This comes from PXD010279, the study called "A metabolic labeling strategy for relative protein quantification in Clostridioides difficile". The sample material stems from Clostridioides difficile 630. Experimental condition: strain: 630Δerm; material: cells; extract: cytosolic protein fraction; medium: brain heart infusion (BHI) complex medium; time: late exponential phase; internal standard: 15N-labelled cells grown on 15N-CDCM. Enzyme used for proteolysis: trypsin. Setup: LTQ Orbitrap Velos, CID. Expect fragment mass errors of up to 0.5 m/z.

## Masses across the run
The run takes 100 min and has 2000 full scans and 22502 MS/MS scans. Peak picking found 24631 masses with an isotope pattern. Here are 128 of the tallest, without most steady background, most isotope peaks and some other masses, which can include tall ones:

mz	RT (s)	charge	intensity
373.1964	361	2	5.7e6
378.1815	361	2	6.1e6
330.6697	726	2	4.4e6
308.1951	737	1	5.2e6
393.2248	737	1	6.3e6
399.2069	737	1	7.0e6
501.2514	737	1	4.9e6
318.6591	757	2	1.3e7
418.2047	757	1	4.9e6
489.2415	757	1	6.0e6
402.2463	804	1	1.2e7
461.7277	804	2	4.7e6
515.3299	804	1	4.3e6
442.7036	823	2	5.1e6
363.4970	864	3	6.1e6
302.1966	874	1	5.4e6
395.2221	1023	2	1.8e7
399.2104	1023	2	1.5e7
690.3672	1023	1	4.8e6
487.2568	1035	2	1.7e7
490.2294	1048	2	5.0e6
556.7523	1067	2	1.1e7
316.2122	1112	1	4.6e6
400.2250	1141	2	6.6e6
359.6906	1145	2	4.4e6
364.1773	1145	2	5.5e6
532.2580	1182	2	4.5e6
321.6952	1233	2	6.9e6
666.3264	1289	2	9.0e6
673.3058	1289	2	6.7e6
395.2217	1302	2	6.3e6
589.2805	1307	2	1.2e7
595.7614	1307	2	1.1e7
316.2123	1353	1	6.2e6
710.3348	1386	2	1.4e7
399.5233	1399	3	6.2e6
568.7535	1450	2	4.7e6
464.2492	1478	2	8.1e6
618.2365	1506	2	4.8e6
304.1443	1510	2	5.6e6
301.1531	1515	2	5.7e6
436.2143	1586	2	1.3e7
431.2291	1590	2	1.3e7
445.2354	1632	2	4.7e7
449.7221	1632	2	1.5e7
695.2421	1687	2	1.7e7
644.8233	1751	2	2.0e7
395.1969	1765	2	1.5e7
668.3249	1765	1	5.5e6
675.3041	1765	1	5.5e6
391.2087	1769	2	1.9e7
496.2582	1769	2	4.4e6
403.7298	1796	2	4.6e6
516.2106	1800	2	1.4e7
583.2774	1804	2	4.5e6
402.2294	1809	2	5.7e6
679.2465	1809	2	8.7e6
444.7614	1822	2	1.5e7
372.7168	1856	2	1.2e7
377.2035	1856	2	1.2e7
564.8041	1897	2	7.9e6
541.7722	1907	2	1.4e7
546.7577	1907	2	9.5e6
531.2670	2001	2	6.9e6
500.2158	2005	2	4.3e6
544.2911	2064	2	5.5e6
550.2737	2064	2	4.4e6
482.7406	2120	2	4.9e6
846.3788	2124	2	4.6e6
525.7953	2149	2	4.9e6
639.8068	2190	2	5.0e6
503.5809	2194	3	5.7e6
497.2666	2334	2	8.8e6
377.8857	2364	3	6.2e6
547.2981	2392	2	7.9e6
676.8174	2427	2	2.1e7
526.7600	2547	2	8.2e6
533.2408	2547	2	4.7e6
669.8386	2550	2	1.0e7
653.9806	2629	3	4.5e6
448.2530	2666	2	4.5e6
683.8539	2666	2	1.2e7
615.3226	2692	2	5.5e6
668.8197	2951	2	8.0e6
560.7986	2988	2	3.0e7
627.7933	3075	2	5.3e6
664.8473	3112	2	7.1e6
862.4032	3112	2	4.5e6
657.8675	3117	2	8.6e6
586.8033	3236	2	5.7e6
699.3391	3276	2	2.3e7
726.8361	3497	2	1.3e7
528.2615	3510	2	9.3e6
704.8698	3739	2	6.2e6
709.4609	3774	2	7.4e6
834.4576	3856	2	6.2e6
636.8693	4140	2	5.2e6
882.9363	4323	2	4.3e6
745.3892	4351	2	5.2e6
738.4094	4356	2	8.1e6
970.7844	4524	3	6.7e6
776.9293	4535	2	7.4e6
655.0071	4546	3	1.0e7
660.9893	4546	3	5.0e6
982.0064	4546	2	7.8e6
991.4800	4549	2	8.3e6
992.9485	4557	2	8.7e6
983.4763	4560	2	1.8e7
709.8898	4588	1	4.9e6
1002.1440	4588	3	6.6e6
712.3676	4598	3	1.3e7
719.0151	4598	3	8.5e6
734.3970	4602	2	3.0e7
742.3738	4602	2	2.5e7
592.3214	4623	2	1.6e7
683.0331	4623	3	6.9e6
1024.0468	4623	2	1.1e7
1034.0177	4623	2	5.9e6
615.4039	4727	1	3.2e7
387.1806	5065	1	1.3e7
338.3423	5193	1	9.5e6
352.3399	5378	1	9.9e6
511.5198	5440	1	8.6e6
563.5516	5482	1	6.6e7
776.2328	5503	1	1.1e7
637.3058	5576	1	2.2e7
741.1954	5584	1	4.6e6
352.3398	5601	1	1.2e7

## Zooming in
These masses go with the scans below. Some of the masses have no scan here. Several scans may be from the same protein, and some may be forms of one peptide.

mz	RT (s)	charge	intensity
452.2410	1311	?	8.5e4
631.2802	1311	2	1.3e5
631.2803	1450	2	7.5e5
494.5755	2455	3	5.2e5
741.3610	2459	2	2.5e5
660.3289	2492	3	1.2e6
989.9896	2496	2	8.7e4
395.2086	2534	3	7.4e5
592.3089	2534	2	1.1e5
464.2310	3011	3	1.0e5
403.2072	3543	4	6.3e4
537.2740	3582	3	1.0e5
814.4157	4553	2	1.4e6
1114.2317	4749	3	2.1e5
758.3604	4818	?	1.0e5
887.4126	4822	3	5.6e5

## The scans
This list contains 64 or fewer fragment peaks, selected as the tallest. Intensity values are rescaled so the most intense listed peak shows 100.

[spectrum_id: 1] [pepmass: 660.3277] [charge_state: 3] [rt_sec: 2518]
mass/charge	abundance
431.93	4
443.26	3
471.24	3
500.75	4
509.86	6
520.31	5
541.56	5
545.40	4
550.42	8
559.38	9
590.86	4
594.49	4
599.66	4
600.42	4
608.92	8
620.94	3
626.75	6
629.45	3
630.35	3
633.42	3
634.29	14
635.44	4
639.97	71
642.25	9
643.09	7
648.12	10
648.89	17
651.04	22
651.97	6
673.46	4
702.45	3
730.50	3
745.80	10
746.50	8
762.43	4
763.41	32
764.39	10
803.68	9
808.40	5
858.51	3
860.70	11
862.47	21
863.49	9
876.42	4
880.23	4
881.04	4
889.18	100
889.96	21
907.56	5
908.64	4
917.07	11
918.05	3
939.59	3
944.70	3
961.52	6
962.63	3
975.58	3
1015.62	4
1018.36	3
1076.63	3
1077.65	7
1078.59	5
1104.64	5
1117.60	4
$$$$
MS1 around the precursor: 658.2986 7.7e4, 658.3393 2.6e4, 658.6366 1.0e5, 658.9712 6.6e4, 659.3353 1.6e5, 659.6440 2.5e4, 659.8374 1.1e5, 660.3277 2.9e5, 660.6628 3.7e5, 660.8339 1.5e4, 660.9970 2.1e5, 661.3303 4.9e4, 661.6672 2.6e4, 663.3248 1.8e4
Shortlist:
1. TTGNDSAGKADVVENPYLK (high, 99%)
Source protein: 6-phospho-beta-glucosidase, bglA7 (bglA7, Q184X3)
Peaks accounted for: 520.31 [y4], 559.38 [b12++], 634.29 [y5], 635.44 [y5 isotope], 702.45 [y13++], 745.80 [y14++], 763.41 [y6], 764.39 [y6 isotope], 803.68 [y15++], 860.70 [y16++ or b17++], 862.47 [y7], 863.49 [y7 isotope], 889.18 [y17++], 917.07 [b18++], 939.59 [y18++], 961.52 [y8], 962.63 [y8 isotope], 1018.36 [b11], 1076.63 [y9], 1117.60 [b12]

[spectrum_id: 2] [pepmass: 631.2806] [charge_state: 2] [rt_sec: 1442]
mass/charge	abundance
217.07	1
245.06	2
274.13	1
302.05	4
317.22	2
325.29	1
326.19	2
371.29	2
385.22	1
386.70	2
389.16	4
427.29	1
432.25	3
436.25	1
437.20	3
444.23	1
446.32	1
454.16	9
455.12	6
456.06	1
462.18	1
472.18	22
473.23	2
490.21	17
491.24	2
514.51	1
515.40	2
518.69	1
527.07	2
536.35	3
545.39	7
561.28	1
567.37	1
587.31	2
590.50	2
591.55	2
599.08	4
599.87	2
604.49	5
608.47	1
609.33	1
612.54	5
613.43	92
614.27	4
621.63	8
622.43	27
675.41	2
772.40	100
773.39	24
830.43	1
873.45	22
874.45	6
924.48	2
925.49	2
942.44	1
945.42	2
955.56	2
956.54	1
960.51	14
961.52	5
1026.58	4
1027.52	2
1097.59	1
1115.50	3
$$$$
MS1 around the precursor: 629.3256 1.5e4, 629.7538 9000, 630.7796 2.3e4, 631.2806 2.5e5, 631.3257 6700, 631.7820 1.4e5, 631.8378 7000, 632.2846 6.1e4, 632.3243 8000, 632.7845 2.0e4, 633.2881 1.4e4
Shortlist:
1. GDESTPNEDGLK (high, 99%)
Source protein: 6-phospho-beta-glucosidase, bglA7 (bglA7, Q184X3)
Peaks accounted for: 302.05 [b3], 317.22 [y3], 386.70 [y7++], 389.16 [b4], 432.25 [y4], 437.20 [y8++], 472.18 [b5-H2O], 473.23 [b5-H2O isotope], 490.21 [b5], 491.24 [b5 isotope], 536.35 [y10-H2O++], 545.39 [y10++], 587.31 [b6], 622.43 [prec-H2O++], 772.40 [y7], 773.39 [y7 isotope], 873.45 [y8], 874.45 [y8 isotope], 960.51 [y9], 961.52 [y9 isotope], 1115.50 [b11]

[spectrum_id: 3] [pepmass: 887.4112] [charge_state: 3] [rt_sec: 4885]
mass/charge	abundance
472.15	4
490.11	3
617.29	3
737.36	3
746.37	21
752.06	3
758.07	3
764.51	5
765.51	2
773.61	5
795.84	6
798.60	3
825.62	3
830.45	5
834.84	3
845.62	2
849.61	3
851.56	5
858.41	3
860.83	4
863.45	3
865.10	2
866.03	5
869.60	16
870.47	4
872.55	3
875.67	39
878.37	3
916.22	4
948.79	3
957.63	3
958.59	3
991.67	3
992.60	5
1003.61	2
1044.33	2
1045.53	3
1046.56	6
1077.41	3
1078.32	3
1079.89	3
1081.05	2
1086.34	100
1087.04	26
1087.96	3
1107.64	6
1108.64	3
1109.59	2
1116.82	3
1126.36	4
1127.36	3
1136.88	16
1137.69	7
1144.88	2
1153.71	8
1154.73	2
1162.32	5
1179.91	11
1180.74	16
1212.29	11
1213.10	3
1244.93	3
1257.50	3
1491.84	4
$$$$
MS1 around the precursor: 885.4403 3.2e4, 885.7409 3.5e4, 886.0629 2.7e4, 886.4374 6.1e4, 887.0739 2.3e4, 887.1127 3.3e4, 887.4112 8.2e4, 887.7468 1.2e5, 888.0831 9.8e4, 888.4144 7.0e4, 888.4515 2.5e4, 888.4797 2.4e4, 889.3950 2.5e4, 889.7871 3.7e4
Compared with scan 2, this peptide measures about 1398.67 Da heavier. Shared peaks include scan 2's b5. Shifted by that mass, divided by the ion's charge: scan 2's y7++ to 1086.34 (y18++ here), y8++ to 1136.88 (y19++ here).
Shortlist:
1. GDESTPNEDGLKFYDDLFDELLK (high, 99%)
Source protein: 6-phospho-beta-glucosidase, bglA7 (bglA7, Q184X3)
Peaks accounted for: 490.11 [b5], 617.29 [y5], 746.37 [y6-H2O], 764.51 [y6], 765.51 [y6 isotope], 773.61 [y12++], 916.22 [y15++], 992.60 [y8], 1086.34 [y18++], 1107.64 [y9], 1108.64 [y9 isotope], 1136.88 [y19++], 1179.91 [y20++]

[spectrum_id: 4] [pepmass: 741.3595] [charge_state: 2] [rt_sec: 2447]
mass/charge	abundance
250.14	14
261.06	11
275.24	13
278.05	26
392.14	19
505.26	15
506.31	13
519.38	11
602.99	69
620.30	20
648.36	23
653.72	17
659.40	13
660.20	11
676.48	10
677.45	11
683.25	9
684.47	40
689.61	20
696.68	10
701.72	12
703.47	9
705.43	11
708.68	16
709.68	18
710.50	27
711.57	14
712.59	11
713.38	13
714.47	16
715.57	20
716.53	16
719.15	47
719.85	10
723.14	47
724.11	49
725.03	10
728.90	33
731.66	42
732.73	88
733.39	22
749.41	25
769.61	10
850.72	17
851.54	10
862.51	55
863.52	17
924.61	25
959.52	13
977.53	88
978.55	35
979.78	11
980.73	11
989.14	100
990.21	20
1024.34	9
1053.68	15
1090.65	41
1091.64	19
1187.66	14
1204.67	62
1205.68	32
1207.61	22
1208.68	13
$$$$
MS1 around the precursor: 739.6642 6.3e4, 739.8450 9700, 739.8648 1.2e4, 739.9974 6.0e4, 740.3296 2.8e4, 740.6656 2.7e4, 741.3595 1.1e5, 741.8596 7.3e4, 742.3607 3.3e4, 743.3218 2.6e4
Shortlist:
1. NYNLDITEEDKK (high, 99%)
Source protein: 6-phospho-beta-glucosidase, bglA7 (bglA7, Q184X3)
Peaks accounted for: 250.14 [a2], 261.06 [b2-NH3], 275.24 [y2], 278.05 [b2], 392.14 [b3], 505.26 [b4], 519.38 [y4], 602.99 [y10++], 620.30 [b5], 648.36 [y5], 684.47 [y11++], 705.43 [a6], 732.73 [prec-H2O++], 733.39 [b6], 749.41 [y6], 862.51 [y7], 863.52 [y7 isotope], 959.52 [y8-H2O], 977.53 [y8], 978.55 [y8 isotope], 1090.65 [y9], 1091.64 [y9 isotope], 1187.66 [y10-NH3], 1204.67 [y10], 1205.68 [y10 isotope], 1207.61 [b10], 1208.68 [b10 isotope]

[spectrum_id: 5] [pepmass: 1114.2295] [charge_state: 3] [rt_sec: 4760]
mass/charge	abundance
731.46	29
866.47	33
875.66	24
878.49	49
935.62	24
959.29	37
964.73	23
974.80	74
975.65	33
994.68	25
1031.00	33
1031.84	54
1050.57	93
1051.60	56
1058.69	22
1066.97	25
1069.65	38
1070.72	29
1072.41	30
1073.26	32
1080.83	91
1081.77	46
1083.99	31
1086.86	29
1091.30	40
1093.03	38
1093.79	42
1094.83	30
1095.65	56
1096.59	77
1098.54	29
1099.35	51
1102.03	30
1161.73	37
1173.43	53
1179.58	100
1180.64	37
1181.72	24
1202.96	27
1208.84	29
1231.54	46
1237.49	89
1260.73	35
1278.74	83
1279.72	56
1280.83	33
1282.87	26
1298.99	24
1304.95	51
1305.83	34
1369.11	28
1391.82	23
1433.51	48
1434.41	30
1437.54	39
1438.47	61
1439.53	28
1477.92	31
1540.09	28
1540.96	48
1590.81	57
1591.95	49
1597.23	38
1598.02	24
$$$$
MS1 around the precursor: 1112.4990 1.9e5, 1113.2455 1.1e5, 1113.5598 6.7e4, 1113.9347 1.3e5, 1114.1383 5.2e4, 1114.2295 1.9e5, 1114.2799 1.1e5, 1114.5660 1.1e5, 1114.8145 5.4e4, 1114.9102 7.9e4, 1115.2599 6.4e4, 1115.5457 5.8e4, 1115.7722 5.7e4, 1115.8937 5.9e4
Shortlist:
1. FYLNQLYDKYELPIFIVEN[Deamidated]GFGAEDVLK picked at isotope +2 (medium, 75%)
Source protein: 6-phospho-beta-glucosidase, bglA7 (bglA7, Q184X3), if the peptide is right
Peaks accounted for: 731.46 [y7], 878.49 [y8], 935.62 [y9], 974.80 [b15++], 1031.00 [b16++], 1050.57 [y10], 1051.60 [y10 isotope], 1080.83 [b17++], 1179.58 [y11], 1180.64 [y11 isotope], 1202.96 [b19++], 1278.74 [y12], 1279.72 [y12 isotope], 1304.95 [b21++], 1369.11 [b23++], 1391.82 [y13], 1433.51 [b24++], 1540.09 [b26++], 1590.81 [b12], 1591.95 [b12 isotope]

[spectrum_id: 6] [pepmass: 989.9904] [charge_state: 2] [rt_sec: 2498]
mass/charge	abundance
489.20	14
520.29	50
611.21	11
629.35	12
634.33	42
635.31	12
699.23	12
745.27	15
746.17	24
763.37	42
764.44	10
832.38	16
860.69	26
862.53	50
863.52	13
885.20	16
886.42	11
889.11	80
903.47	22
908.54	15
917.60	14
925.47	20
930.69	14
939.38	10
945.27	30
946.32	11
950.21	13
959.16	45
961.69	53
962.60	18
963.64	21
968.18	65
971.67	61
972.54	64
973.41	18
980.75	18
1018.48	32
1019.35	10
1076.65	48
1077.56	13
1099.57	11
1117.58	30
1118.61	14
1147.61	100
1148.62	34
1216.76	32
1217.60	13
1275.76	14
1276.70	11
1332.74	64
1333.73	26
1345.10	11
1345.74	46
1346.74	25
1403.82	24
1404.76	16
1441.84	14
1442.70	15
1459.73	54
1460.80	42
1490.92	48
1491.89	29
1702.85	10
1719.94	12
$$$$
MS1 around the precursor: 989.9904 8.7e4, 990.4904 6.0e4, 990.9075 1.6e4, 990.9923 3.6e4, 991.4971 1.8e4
Same neutral mass as scan 1, in a different charge state and at about the same time. Recurring here: scan 1's y4, y5, y6, y7, y8, y9, y14++ and y17++.
Shortlist:
1. TTGNDSAGKADVVENPYLK (high, 99%)
Source protein: 6-phospho-beta-glucosidase, bglA7 (bglA7, Q184X3)
Peaks accounted for: 489.20 [b5], 520.29 [y4], 629.35 [b7-H2O], 634.33 [y5], 635.31 [y5 isotope], 746.17 [y14++], 763.37 [y6], 764.44 [y6 isotope], 832.38 [b9], 860.69 [y16++ or b17++], 862.53 [y7], 863.52 [y7 isotope], 889.11 [y17++], 903.47 [b10], 930.69 [y18-H2O++], 961.69 [y8], 962.60 [y8 isotope], 1018.48 [b11], 1019.35 [b11 isotope], 1076.65 [y9], 1077.56 [y9 isotope], 1099.57 [b12-H2O], 1117.58 [b12], 1118.61 [b12 isotope], 1147.61 [y10], 1148.62 [y10 isotope], 1216.76 [b13], 1217.60 [b13 isotope], 1275.76 [y11], 1276.70 [y11 isotope], 1332.74 [y12], 1333.73 [y12 isotope], 1345.74 [b14], 1346.74 [b14 isotope], 1403.82 [y13], 1404.76 [y13 isotope], 1441.84 [b15-H2O], 1442.70 [b15-NH3], 1459.73 [b15], 1460.80 [b15 isotope], 1490.92 [y14], 1491.89 [y14 isotope], 1702.85 [b17-NH3 or y16-NH3], 1719.94 [y16 or b17]

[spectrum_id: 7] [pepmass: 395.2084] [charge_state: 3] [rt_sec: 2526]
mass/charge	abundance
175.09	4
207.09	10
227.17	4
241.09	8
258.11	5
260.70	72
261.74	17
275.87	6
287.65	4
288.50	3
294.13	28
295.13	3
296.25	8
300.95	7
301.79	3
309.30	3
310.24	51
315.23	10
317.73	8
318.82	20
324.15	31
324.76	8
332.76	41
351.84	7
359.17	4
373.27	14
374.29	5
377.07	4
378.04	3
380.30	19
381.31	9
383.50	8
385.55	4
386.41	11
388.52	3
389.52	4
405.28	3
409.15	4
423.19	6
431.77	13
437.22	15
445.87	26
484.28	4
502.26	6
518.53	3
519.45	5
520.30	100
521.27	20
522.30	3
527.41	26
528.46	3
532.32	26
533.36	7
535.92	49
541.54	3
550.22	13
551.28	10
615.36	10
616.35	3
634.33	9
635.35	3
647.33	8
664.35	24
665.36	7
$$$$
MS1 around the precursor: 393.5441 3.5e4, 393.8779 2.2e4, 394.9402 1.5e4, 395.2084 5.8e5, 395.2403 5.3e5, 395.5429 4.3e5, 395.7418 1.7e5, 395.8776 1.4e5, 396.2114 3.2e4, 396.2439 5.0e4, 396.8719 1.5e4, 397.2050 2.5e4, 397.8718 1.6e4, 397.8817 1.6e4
Shortlist:
1. IGHEINPEFK (high, 99%)
Source protein: 6-phospho-beta-glucosidase, bglA7 (bglA7, Q184X3)
Peaks accounted for: 260.70 [y4++], 294.13 [y2], 317.73 [y5++], 324.15 [b6-H2O++ or b6-NH3++], 332.76 [b6++], 423.19 [y3], 437.22 [b4], 445.87 [b8++], 502.26 [y4-H2O], 520.30 [y4], 521.27 [y4 isotope], 532.32 [b5-H2O], 533.36 [b5-H2O isotope], 535.92 [y9++], 550.22 [b5], 634.33 [y5], 635.35 [y5 isotope], 664.35 [b6], 665.36 [b6 isotope]

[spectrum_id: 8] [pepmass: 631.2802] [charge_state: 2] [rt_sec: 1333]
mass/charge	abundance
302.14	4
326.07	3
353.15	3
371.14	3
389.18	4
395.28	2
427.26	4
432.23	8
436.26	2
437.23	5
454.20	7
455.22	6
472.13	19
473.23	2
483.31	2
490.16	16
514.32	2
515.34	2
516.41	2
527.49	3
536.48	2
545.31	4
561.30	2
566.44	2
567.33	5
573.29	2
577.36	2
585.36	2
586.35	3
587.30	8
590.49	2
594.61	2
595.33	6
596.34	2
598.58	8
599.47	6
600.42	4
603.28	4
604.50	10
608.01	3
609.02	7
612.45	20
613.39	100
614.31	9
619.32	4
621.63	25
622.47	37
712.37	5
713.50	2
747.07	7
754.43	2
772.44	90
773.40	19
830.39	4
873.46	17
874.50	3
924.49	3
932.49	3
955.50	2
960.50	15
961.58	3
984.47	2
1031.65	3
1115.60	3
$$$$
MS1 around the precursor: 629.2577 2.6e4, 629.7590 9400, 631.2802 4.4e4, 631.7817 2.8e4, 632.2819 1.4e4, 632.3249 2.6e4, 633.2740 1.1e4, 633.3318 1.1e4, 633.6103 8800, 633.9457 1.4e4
The same precursor as scan 2, but 2 min earlier. The peaks in common include scan 2's b6, b11, y4, y7, y8, y8++, y9 and y10++.
Shortlist:
1. GDESTPNEDGLK (high, 99%)
Source protein: 6-phospho-beta-glucosidase, bglA7 (bglA7, Q184X3)
Peaks accounted for: 302.14 [b3], 371.14 [b4-H2O], 389.18 [b4], 432.23 [y4], 437.23 [y8++], 472.13 [b5-H2O], 473.23 [b5-H2O isotope], 490.16 [b5], 545.31 [y10++], 561.30 [y5], 587.30 [b6], 622.47 [prec-H2O++], 754.43 [y7-H2O], 772.44 [y7], 773.40 [y7 isotope], 830.39 [b8], 873.46 [y8], 874.50 [y8 isotope], 960.50 [y9], 961.58 [y9 isotope], 984.47 [b10-H2O], 1115.60 [b11]

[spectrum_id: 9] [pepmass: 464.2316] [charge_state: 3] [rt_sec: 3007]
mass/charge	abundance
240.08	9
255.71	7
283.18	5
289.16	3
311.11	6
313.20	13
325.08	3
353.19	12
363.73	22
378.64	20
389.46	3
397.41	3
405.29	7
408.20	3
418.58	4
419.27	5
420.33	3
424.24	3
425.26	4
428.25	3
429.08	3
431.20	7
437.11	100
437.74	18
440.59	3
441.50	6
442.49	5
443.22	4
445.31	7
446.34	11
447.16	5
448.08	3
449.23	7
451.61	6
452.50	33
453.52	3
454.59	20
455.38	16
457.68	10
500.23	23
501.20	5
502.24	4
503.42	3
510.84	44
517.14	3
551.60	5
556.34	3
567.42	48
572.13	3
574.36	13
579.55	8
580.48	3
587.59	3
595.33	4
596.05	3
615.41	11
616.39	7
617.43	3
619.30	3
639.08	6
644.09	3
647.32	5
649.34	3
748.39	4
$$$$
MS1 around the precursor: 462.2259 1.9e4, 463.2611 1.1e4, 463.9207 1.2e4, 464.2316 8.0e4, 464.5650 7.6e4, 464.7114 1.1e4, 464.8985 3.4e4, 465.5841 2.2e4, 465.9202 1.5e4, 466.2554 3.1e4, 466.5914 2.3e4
Shortlist:
1. EQLM[Oxidation]FTDVHVR (fairly high, 90%)
Source protein: 6-phospho-beta-glucosidase, bglA7 (bglA7, Q184X3)
Peaks accounted for: 240.08 [b2-H2O], 313.20 [y5++], 353.19 [b3-H2O], 363.73 [y6++], 378.64 [y9+++], 437.11 [y7++], 500.23 [b4-H2O], 510.84 [y8++], 567.42 [y9++]

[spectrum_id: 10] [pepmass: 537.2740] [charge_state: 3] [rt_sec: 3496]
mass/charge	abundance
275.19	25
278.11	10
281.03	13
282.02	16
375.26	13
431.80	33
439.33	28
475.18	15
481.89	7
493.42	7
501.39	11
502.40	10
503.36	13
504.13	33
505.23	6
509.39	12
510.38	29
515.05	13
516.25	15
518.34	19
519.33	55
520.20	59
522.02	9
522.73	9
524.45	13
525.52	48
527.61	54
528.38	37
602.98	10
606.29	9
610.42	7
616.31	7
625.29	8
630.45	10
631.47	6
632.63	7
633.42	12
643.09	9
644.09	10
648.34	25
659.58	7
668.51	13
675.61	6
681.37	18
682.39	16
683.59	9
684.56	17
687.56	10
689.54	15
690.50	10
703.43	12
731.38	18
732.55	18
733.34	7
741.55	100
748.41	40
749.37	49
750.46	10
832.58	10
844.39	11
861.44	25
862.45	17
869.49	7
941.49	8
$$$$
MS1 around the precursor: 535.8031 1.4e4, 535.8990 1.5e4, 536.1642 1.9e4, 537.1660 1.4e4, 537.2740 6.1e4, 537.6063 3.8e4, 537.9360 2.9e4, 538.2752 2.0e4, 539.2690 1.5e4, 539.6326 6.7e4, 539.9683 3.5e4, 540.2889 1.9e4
Compared with scan 4, the neutral mass is about 128.10 Da heavier. The peaks in common include that scan's y2, y4, y5, y6, y10++ and y11++. Shifted by that mass: that scan's b3 to 520.20 (b4 here), b4 to 633.42 (b5 here), b5 to 748.41 (b6 here), b6 to 861.44 (b7 here).
Shortlist:
1. KNYNLDITEEDKK (high, 99%)
Source protein: 6-phospho-beta-glucosidase, bglA7 (bglA7, Q184X3)
Peaks accounted for: 275.19 [y2], 431.80 [y7++], 481.89 [b8++], 519.33 [y4], 520.20 [b4], 602.98 [y10++], 616.31 [b5-NH3], 633.42 [b5], 648.34 [y5], 668.51 [b11++], 684.56 [y11++], 731.38 [y6-H2O or b6-NH3], 732.55 [b12++ or y12-H2O++], 741.55 [y12++], 748.41 [b6], 749.37 [y6], 750.46 [y6 isotope], 861.44 [b7]

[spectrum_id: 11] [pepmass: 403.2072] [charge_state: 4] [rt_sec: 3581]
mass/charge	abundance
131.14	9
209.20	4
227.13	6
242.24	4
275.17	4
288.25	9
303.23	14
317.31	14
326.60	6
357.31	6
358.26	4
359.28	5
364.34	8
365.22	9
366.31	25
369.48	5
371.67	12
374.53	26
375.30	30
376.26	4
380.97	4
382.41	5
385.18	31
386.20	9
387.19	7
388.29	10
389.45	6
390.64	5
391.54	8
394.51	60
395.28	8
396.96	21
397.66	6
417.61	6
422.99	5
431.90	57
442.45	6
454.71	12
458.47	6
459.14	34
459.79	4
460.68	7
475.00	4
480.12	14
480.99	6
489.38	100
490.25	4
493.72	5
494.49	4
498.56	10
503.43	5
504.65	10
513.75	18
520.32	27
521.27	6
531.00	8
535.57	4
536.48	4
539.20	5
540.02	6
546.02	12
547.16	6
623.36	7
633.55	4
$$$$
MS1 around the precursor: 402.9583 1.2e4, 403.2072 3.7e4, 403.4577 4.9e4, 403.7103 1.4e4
Same neutral mass as scan 10, at another charge. Recurring here: scan 10's b4, y2 and y7++.
Shortlist:
1. KNYNLDITEEDKK (high, 99%)
Source protein: 6-phospho-beta-glucosidase, bglA7 (bglA7, Q184X3)
Peaks accounted for: 275.17 [y2], 317.31 [b5++], 375.30 [y6++], 388.29 [b3-H2O], 431.90 [y7++], 489.38 [y8++], 520.32 [b4], 521.27 [b4 isotope], 546.02 [y9++]

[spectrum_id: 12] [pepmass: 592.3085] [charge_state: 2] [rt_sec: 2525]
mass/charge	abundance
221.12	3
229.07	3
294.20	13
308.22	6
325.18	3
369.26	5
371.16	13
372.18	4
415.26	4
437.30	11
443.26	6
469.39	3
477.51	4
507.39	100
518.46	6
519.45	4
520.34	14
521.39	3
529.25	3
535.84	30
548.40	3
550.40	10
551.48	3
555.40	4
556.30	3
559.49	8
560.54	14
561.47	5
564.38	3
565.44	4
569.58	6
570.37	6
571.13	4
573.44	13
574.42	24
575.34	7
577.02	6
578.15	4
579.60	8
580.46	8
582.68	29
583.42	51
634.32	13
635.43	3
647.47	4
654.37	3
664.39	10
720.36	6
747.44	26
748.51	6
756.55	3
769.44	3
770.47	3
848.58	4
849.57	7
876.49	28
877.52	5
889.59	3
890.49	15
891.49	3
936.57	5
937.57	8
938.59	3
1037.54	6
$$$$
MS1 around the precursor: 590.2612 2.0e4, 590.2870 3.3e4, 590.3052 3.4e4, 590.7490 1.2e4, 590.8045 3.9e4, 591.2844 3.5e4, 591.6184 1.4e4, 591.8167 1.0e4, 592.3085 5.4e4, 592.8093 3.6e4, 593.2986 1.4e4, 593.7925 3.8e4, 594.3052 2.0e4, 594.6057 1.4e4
The same neutral mass as scan 7, at another charge and at about the same time. The peaks in common include that scan's b4, b5, b6, y2, y4, y5 and y9++.
Shortlist:
1. IGHEINPEFK (high, 99%)
Source protein: 6-phospho-beta-glucosidase, bglA7 (bglA7, Q184X3)
Peaks accounted for: 294.20 [y2], 308.22 [b3], 437.30 [b4], 507.39 [y8++], 520.34 [y4], 521.39 [y4 isotope], 535.84 [y9++], 550.40 [b5], 551.48 [b5 isotope], 583.42 [prec-H2O++], 634.32 [y5], 635.43 [y5 isotope], 664.39 [b6], 747.44 [y6], 748.51 [y6 isotope], 876.49 [y7], 877.52 [y7 isotope], 890.49 [b8], 891.49 [b8 isotope], 1037.54 [b9]

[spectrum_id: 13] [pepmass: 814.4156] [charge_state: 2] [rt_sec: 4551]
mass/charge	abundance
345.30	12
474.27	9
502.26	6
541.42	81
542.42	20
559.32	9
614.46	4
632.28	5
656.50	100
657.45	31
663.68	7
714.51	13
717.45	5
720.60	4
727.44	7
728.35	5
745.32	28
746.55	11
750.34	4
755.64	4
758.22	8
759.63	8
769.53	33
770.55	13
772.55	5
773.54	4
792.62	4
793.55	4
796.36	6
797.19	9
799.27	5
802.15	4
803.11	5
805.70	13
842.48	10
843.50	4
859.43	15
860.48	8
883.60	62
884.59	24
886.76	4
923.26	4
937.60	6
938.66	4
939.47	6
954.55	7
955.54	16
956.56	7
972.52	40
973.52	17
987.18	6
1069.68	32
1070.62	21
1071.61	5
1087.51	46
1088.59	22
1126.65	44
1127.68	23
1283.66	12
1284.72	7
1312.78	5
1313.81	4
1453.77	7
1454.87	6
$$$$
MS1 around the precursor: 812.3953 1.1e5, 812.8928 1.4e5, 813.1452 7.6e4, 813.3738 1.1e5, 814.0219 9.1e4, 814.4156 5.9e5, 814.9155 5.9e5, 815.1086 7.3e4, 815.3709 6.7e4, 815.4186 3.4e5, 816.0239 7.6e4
Shortlist:
1. ISDWGWNIDPVGLR (high, 99%)
Source protein: 6-phospho-beta-glucosidase, bglA7 (bglA7, Q184X3)
Peaks accounted for: 345.30 [y3], 474.27 [a4], 502.26 [b4], 541.42 [y5], 542.42 [y5 isotope], 559.32 [b5], 656.50 [y6], 657.45 [y6 isotope], 714.51 [y12++], 717.45 [a6], 727.44 [b6-H2O], 745.32 [b6], 769.53 [y7], 770.55 [y7 isotope], 805.70 [prec-H2O++], 842.48 [b7-NH3], 843.50 [b7-NH3 isotope], 859.43 [b7], 860.48 [b7 isotope], 883.60 [y8], 884.59 [y8 isotope], 954.55 [b8-H2O], 955.54 [b8-NH3], 956.56 [b8-NH3 isotope], 972.52 [b8], 973.52 [b8 isotope], 1069.68 [y9], 1070.62 [y9 isotope], 1087.51 [b9], 1088.59 [b9 isotope], 1126.65 [y10], 1127.68 [y10 isotope], 1283.66 [b11], 1284.72 [b11 isotope], 1312.78 [y11], 1313.81 [y11 isotope], 1453.77 [b13], 1454.87 [b13 isotope]

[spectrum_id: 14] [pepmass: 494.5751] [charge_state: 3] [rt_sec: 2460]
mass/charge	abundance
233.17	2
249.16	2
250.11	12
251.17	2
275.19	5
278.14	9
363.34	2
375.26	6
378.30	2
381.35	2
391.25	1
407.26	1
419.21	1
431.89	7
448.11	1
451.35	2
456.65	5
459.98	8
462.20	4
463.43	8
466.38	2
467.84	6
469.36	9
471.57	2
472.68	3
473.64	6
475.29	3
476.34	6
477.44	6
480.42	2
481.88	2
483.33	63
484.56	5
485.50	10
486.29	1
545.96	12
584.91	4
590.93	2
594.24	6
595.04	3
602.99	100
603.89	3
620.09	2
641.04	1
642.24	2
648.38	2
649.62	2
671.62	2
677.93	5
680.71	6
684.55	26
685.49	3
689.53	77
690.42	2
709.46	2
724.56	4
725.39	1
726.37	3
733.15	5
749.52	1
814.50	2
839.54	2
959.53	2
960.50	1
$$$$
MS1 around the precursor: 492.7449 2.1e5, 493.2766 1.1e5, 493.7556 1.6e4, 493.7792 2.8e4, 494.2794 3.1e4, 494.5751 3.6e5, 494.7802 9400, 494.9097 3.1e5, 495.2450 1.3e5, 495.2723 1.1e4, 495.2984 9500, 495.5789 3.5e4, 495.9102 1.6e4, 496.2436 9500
Same neutral mass as scan 4, at another charge and at about the same time. Shared peaks include that scan's b2, y2, y5, y10++ and y11++.
Shortlist:
1. NYNLDITEEDKK (high, 99%)
Source protein: 6-phospho-beta-glucosidase, bglA7 (bglA7, Q184X3)
Peaks accounted for: 250.11 [a2], 275.19 [y2], 278.14 [b2], 431.89 [y7++], 545.96 [y9++], 602.99 [y10++], 648.38 [y5], 684.55 [y11++]

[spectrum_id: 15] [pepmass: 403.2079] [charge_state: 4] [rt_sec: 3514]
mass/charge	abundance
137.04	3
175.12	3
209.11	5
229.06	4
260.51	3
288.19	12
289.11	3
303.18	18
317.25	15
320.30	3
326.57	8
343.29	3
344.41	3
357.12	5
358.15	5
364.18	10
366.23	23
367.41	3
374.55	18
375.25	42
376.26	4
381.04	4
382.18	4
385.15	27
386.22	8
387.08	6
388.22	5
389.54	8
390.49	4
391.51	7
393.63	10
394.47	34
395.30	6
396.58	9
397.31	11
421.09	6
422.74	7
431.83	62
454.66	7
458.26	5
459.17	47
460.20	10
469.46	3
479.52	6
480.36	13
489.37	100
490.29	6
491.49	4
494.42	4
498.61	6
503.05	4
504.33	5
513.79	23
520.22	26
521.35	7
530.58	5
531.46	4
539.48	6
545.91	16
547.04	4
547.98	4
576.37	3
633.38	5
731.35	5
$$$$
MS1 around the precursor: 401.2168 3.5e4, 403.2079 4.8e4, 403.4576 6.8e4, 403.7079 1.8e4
The same neutral mass as scan 10, at another charge and at about the same time. Shared peaks include scan 10's b4, b5 and y7++.
Shortlist:
1. KNYNLDITEEDKK (high, 99%)
Source protein: 6-phospho-beta-glucosidase, bglA7 (bglA7, Q184X3)
Peaks accounted for: 317.25 [b5++], 374.55 [b6++], 375.25 [y6++], 431.83 [y7++], 480.36 [y8-H2O++], 489.37 [y8++], 520.22 [b4], 521.35 [b4 isotope], 545.91 [y9++], 633.38 [b5]

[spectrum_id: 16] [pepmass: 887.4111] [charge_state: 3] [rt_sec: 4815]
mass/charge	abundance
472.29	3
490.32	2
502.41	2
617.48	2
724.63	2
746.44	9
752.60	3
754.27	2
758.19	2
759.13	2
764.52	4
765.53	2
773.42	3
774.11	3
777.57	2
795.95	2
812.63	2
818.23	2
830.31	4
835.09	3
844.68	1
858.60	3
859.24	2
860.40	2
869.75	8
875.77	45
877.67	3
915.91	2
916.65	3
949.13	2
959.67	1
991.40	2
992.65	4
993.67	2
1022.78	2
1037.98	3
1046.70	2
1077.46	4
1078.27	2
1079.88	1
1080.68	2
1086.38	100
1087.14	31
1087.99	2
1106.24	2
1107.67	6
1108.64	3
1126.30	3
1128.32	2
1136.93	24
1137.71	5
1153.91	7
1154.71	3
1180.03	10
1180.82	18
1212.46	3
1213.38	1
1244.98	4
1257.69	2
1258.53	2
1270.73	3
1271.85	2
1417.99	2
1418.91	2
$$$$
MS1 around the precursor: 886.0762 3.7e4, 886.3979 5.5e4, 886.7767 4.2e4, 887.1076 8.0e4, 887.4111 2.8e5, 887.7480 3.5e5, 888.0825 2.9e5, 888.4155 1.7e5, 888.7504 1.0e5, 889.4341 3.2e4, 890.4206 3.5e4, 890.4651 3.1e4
Same precursor as scan 3. Recurring here: that scan's b5, y6, y8, y9, y12++, y18++, y19++ and y20++.
Shortlist:
1. GDESTPNEDGLKFYDDLFDELLK (high, 99%)
Source protein: 6-phospho-beta-glucosidase, bglA7 (bglA7, Q184X3)
Peaks accounted for: 472.29 [b5-H2O], 490.32 [b5], 502.41 [y4], 746.44 [y6-H2O], 764.52 [y6], 765.53 [y6 isotope], 773.42 [y12++], 777.57 [b14++], 835.09 [b15++], 858.60 [y14++], 877.67 [y7], 992.65 [y8], 993.67 [y8 isotope], 1022.78 [b18++], 1086.38 [y18++], 1107.67 [y9], 1108.64 [y9 isotope], 1136.93 [y19++], 1180.03 [y20++], 1257.69 [b22++], 1270.73 [y10], 1271.85 [y10 isotope]

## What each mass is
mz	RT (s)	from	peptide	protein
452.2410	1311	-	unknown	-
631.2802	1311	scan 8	GDESTPNEDGLK	bglA7
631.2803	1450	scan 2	GDESTPNEDGLK	bglA7
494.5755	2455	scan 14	NYNLDITEEDKK	bglA7
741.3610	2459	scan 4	NYNLDITEEDKK	bglA7
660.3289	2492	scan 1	TTGNDSAGKADVVENPYLK	bglA7
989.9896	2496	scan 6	TTGNDSAGKADVVENPYLK	bglA7
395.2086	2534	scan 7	IGHEINPEFK	bglA7
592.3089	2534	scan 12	IGHEINPEFK	bglA7
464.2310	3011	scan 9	EQLM[Oxidation]FTDVHVR	bglA7
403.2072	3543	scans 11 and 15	KNYNLDITEEDKK	bglA7
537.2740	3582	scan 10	KNYNLDITEEDKK	bglA7
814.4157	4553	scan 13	ISDWGWNIDPVGLR	bglA7
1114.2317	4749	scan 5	FYLNQLYDKYELPIFIVEN[Deamidated]GFGAEDVLK picked at isotope +2 (uncertain)	bglA7, if the peptide is right
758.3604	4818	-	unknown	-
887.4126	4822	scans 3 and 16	GDESTPNEDGLKFYDDLFDELLK	bglA7

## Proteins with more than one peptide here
- Scans 1, 2, 3, 4, 6, 7, 8, 9, 10, 11, 12, 13, 14, 15 and 16: 8 peptides of 6-phospho-beta-glucosidase, bglA7 (bglA7, Q184X3). These scans cover residues 96-118, 223-232, 261-271, 285-297 and 325-357 of its 477 residues. Scan 5 may belong here too.